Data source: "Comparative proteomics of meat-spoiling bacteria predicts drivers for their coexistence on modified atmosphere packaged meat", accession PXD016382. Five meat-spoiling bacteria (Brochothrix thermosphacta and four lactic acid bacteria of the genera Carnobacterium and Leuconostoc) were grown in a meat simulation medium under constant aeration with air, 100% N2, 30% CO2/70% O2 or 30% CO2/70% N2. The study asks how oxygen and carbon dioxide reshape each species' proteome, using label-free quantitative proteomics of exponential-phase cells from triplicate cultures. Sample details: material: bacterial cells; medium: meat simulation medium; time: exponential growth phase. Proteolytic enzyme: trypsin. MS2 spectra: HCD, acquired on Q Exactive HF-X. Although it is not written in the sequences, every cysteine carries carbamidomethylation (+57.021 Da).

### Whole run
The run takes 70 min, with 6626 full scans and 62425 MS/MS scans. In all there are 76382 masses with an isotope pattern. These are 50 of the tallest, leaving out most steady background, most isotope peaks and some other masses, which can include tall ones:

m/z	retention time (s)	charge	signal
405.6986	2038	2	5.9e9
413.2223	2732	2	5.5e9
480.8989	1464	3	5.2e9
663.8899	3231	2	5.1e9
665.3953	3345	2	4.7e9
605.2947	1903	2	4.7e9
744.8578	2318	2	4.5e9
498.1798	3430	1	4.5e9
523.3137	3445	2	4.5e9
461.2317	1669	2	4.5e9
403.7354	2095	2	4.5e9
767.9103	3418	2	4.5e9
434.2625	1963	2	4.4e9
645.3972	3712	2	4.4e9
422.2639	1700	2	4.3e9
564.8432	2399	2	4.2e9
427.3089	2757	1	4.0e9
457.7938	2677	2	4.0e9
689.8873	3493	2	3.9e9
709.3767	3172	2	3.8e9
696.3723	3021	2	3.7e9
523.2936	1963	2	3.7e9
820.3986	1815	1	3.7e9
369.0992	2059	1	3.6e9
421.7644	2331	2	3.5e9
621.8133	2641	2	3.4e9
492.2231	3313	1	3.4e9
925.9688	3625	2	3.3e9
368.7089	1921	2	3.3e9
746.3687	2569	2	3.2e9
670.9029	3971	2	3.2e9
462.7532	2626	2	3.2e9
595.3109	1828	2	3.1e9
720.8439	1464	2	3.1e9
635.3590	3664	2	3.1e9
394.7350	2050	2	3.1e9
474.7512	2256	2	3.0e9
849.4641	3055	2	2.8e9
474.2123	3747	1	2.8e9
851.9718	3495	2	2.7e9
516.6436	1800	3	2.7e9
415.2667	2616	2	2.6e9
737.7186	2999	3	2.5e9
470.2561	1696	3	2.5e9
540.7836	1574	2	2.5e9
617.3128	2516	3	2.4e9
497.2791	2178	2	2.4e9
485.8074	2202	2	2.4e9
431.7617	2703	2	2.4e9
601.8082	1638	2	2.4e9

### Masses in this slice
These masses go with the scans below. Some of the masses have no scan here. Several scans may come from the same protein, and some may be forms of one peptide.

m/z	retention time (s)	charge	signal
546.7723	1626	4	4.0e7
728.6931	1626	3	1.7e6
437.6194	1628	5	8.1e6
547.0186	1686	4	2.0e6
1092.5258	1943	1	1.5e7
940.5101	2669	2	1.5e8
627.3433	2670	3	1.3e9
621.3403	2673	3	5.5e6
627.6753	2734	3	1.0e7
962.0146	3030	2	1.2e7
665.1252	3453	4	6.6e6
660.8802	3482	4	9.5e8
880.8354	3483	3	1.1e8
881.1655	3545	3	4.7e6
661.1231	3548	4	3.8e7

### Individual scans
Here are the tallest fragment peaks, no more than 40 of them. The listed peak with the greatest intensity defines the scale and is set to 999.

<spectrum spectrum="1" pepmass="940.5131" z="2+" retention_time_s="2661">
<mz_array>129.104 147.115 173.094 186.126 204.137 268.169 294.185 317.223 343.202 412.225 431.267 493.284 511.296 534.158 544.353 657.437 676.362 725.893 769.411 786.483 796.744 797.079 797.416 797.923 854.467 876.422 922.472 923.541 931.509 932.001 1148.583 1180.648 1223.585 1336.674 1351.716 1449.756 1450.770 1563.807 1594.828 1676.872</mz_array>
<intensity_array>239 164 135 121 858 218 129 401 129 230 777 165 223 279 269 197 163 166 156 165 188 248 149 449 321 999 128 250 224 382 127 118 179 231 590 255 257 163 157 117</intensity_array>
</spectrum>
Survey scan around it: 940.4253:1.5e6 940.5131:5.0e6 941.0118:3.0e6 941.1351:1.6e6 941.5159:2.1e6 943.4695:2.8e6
Possible sequences:
#1 ATIGSVGNEQHELINIGK (99%)
Identified fragments: 129.104 (y1-H2O), 147.115 (y1), 173.094 (b2), 186.126 (y2-H2O), 204.137 (y2), 268.169 (b3-H2O), 317.223 (y3), 343.202 (b4), 412.225 (b5-H2O), 431.267 (y4), 493.284 (int(HELI)), 511.296 (b6-H2O), 544.353 (y5), 657.437 (y6), 676.362 (y12^2+), 725.893 (y13^2+), 769.411 (y14^2+), 786.483 (y7), 797.923 (y15^2+), 854.467 (y16^2+), 923.541 (y8), 931.509 (precursor-H2O^2+), 932.001 (precursor-NH3^2+), 1180.648 (y10), 1223.585 (b12), 1336.674 (b13), 1351.716 (y12), 1449.756 (b14), 1450.770 (b14 isotope), 1563.807 (b15), 1594.828 (y15), 1676.872 (b16)

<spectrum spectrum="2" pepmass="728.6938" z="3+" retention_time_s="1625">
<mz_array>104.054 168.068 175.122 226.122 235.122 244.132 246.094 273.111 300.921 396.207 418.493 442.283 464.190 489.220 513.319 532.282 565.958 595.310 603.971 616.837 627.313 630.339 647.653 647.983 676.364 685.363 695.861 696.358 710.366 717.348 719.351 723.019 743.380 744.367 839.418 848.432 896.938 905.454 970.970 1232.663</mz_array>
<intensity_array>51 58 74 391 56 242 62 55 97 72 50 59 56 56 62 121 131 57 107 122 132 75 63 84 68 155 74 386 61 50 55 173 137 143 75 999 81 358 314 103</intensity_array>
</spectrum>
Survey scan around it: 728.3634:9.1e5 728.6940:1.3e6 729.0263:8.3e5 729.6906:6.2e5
Possible sequences:
#1 GSVMNPNDHPHGGGEGKAPIGR (90%)
Identified fragments: 104.054 (immonium M), 175.122 (y1), 226.122 (b3-H2O), 235.122 (int(HP)), 244.132 (b3), 246.094 (int(MN)), 442.283 (y4), 489.220 (b5), 513.319 (y5), 616.837 (y13^2+), 647.653 (y19^3+), 647.983 (y19^3+ isotope), 676.364 (y14-H2O^2+), 685.363 (y14^2+), 723.019 (precursor-NH3^3+), 839.418 (y17-H2O^2+), 848.432 (y17^2+), 896.938 (y18-NH3^2+), 905.454 (y18^2+), 970.970 (y19^2+), 1232.663 (y13)

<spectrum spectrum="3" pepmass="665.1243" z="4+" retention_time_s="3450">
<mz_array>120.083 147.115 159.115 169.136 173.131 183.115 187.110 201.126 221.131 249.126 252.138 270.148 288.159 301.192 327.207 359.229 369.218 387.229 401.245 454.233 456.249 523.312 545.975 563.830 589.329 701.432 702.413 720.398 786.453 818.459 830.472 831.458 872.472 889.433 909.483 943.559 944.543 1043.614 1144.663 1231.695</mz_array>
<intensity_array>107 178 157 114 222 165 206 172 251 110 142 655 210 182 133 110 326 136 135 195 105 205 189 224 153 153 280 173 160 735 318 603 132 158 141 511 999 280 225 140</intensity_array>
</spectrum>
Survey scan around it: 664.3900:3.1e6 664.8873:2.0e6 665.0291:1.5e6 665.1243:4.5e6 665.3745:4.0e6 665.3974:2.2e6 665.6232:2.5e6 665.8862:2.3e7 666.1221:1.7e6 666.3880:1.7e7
Possible sequences:
#1 VGN[+0.9840]ALPLENIPVGTVIHNIEM[+15.9949]KPGK (55%)
Identified fragments: 147.115 (y1), 187.110 (y2-NH3), 301.192 (y3), 456.249 (b5), 545.975 (y15^3+), 720.398 (y13^2+), 818.459 (y7), 909.483 (b9)

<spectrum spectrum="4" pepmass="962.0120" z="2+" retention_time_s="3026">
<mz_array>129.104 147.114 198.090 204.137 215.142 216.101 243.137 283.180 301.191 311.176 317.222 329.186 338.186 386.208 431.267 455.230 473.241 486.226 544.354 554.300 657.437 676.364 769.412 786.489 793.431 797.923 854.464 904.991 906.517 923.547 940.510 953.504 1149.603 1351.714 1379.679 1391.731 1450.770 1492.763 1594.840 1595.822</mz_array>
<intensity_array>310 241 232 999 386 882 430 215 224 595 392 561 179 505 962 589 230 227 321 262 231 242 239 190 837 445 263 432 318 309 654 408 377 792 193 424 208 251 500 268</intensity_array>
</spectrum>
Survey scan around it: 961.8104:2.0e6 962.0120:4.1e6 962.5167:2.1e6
Relative to scan 1, the neutral mass is about 43.00 Da heavier. Shared peaks include that scan's y7, y8, y12, y12^2+, y14^2+, y15, y15^2+ and y16^2+. Shifted by that mass: that scan's b4 to 386.208, b13 to 1379.679, b14 to 1492.763.
Possible sequences:
#1 [+43.0058]-ATIGSVGNEQHELINIGK (90%)
Identified fragments: 129.104 (y1-H2O), 147.114 (y1), 198.090 (b2-H2O), 204.137 (y2), 215.142 (int(TI)), 216.101 (b2), 243.137 (int(EL)), 301.191 (a3), 311.176 (b3-H2O), 317.222 (y3), 329.186 (b3), 386.208 (b4), 431.267 (y4), 455.230 (b5-H2O), 473.241 (b5), 544.354 (y5), 554.300 (b6-H2O), 657.437 (y6), 676.364 (y12^2+), 769.412 (y14^2+), 786.489 (y7), 797.923 (y15^2+), 854.464 (y16^2+), 904.991 (y17^2+), 906.517 (y8-NH3), 923.547 (y8), 953.504 (precursor-NH3^2+), 1351.714 (y12), 1379.679 (b13), 1492.763 (b14), 1594.840 (y15)

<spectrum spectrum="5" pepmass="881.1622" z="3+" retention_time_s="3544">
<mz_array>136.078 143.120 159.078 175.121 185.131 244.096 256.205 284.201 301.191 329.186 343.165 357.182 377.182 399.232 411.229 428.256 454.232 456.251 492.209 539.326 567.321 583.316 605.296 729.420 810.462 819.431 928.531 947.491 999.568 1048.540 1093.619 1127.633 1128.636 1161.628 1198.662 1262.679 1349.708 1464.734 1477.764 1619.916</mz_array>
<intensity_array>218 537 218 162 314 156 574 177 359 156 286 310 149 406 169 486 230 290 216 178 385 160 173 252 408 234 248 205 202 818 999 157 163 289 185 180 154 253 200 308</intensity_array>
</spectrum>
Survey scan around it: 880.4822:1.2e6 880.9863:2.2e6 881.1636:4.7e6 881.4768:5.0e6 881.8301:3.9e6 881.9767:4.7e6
Possible sequences: not identified

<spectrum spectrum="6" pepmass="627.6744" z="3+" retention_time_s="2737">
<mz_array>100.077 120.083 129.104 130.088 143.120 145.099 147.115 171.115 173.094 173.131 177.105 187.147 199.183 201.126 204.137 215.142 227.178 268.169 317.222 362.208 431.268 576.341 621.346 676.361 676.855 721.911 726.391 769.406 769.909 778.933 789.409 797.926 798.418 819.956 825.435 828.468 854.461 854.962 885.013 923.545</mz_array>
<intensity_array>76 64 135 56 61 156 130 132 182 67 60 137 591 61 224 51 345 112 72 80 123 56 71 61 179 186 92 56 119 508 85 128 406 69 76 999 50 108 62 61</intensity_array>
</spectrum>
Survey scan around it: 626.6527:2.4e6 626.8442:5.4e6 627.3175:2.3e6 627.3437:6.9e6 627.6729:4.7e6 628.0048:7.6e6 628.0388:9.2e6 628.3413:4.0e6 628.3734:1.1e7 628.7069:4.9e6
Compared with scan 1, this peptide measures about 0.99 Da heavier. Shared peaks include scan 1's b2, y1, y2, y3, y4 and y8. Shifted by that mass, divided by the ion's charge: scan 1's y12^2+ to 676.855, y13^2+ to 726.391, y14^2+ to 769.909, y15^2+ to 798.418, y16^2+ to 854.962.
Possible sequences:
#1 ATIGSVGN[+0.9840]EQHELINIGK (80%)
#2 ATIGSVGNEQ[+0.9840]HELINIGK (15%)
Positional isomers that this scan does not fully resolve.
Identified fragments (top candidate): 129.104 (y1-H2O), 130.088 (y1-NH3), 145.099 (a2), 147.115 (y1), 173.094 (b2), 204.137 (y2), 268.169 (b3-H2O), 317.222 (y3), 431.268 (y4), 676.855 (y12^2+), 726.391 (y13^2+), 769.909 (y14^2+), 789.409 (y15-H2O^2+), 798.418 (y15^2+), 854.962 (y16^2+), 923.545 (y8)

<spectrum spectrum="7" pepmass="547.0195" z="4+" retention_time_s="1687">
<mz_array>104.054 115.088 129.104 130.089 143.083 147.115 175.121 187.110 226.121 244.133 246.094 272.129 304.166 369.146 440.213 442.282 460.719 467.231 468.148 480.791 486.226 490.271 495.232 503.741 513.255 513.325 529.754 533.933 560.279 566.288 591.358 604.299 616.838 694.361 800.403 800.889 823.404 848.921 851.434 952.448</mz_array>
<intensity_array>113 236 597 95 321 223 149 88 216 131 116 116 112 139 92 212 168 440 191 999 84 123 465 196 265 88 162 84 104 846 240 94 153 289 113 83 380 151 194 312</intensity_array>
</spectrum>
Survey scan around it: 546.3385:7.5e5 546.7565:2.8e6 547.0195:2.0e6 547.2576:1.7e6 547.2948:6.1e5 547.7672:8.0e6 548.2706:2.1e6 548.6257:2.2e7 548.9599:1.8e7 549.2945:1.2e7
Compared with scan 2, the neutral mass is about 0.99 Da heavier. Recurring here: that scan's b3, y1, y4, y5 and y13^2+. Moved by the same mass, divided by the ion's charge: scan 2's y17^2+ to 848.921.
Possible sequences:
#1 GSVMNPN[+0.9840]DHPHGGGEGKAPIGR (80%)
Identified fragments: 104.054 (immonium M), 175.121 (y1), 226.121 (b3-H2O), 244.133 (b3), 442.282 (y4), 513.325 (y5), 533.933 (y16^3+), 566.288 (y17^3+), 604.299 (y18^3+), 616.838 (y13^2+), 800.403 (y16^2+), 848.921 (y17^2+)

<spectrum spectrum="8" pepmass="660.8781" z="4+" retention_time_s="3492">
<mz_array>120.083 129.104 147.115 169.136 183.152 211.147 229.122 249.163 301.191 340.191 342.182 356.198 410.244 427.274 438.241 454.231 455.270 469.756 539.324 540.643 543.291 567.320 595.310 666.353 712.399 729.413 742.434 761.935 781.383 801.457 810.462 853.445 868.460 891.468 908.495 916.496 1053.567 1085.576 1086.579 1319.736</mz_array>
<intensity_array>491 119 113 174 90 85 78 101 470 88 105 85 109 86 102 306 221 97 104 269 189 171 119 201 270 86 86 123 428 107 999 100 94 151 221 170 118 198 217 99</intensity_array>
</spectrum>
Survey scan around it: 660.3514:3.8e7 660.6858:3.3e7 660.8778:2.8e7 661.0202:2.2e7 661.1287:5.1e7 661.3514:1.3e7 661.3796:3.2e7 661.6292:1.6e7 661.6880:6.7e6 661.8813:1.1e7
Possible sequences:
#1 VGNALPLENIPVGTVIHNIEMKPGK (90%)
Identified fragments: 129.104 (a2), 147.115 (y1), 183.152 (int(LP-CO)), 211.147 (int(LP)), 301.191 (y3), 340.191 (int(PLE)), 342.182 (b4), 356.198 (int(GNAL)), 427.274 (a5), 438.241 (b5-NH3), 455.270 (b5), 540.643 (y15^3+), 567.320 (int(PLENI)), 712.399 (y13^2+), 729.413 (y20^3+), 761.935 (y14^2+), 801.457 (y15-H2O^2+), 810.462 (y15^2+), 891.468 (b9-NH3), 908.495 (b9), 916.496 (y8), 1053.567 (y9)

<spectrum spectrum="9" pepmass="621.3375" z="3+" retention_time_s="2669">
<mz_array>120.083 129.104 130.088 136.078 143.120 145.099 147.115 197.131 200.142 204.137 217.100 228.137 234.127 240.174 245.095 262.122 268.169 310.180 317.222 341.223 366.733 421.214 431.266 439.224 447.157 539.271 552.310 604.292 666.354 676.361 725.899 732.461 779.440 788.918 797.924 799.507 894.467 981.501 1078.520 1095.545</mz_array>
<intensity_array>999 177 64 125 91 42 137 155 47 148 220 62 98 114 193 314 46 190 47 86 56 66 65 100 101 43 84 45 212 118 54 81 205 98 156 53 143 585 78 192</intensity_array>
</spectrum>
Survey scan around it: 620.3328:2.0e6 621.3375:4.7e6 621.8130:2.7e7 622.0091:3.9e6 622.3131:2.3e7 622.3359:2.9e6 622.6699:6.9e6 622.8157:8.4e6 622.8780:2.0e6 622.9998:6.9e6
Possible sequences:
#1 AT[-18.0106]IGSVGNEQHELINIGK (25%)
#2 ATIGS[-18.0106]VGNEQHELINIGK (10%)
Positional isomers that this scan does not fully resolve.
Identified fragments (top candidate): 129.104 (y1-H2O), 130.088 (y1-NH3), 147.115 (y1), 204.137 (y2), 240.174 (a3), 268.169 (b3), 317.222 (y3), 431.266 (y4), 676.361 (y12^2+), 725.899 (y13^2+), 788.918 (y15-H2O^2+), 797.924 (y15^2+)

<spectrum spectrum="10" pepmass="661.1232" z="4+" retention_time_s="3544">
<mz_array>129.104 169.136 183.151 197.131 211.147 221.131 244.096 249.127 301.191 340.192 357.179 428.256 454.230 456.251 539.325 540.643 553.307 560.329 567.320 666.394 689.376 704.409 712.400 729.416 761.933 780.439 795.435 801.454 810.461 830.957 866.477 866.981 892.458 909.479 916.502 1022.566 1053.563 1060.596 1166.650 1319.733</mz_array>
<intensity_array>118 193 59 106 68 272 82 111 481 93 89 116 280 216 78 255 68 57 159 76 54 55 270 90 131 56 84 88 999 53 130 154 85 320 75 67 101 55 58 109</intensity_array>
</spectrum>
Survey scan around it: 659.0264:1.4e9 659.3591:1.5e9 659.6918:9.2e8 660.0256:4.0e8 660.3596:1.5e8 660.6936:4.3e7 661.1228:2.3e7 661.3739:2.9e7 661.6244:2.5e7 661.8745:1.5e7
Against scan 8, the neutral mass is about 0.98 Da heavier. Shared peaks include scan 8's y3, y8, y9, y13^2+, y14^2+, y15^2+, y15^3+ and y20^3+. Shifted by that mass: scan 8's b5 to 456.251, b9 to 909.479.
Possible sequences:
#1 VGN[+0.9840]ALPLENIPVGTVIHNIEMKPGK (90%)
Identified fragments: 129.104 (a2), 169.136 (int(PV-CO)), 183.151 (int(LP-CO)), 197.131 (int(PV)), 211.147 (int(LP)), 244.096 (int(EN)), 301.191 (y3), 340.192 (int(PLE)), 357.179 (int(LEN)), 428.256 (a5), 456.251 (b5), 540.643 (y15^3+), 553.307 (b6), 560.329 (y5), 567.320 (int(PLENI)), 666.394 (b7), 689.376 (y6), 712.400 (y13^2+), 729.416 (y20^3+), 761.933 (y14^2+), 795.435 (b8), 801.454 (y15-H2O^2+), 810.461 (y15^2+), 892.458 (b9-NH3), 909.479 (b9), 916.502 (y8), 1022.566 (b10), 1053.563 (y9), 1166.650 (y10)

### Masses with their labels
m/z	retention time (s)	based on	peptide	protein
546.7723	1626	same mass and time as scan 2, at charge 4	GSVMNPNDHPHGGGEGKAPIGR	rplB
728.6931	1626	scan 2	GSVMNPNDHPHGGGEGKAPIGR	rplB
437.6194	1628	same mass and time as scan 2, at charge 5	GSVMNPNDHPHGGGEGKAPIGR	rplB
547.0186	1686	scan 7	GSVMNPN[+0.9840]DHPHGGGEGKAPIGR (uncertain)	rplB, if the peptide is right
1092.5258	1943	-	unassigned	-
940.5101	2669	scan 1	ATIGSVGNEQHELINIGK	rplB
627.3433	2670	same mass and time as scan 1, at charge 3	ATIGSVGNEQHELINIGK	rplB
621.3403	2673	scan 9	AT[-18.0106]IGSVGNEQHELINIGK (only a guess)	rplB, if the peptide is right
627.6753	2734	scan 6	ATIGSVGN[+0.9840]EQHELINIGK (site uncertain)	rplB
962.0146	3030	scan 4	[+43.0058]-ATIGSVGNEQHELINIGK	rplB
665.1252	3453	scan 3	VGN[+0.9840]ALPLENIPVGTVIHNIEM[+15.9949]KPGK (uncertain)	rplB, if the peptide is right
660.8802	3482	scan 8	VGNALPLENIPVGTVIHNIEMKPGK	rplB
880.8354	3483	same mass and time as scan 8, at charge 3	VGNALPLENIPVGTVIHNIEMKPGK	rplB
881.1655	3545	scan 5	unassigned	-
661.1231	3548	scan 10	VGN[+0.9840]ALPLENIPVGTVIHNIEMKPGK	rplB

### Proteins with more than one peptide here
- Scans 1, 2, 4, 6, 8 and 10: 3 peptides of Large ribosomal subunit protein uL2 (rplB, A0AAW9JSH4). These scans cover residues 126-150, 190-207 and 222-243 of its 277 residues. Scans 3, 7 and 9 may belong here too.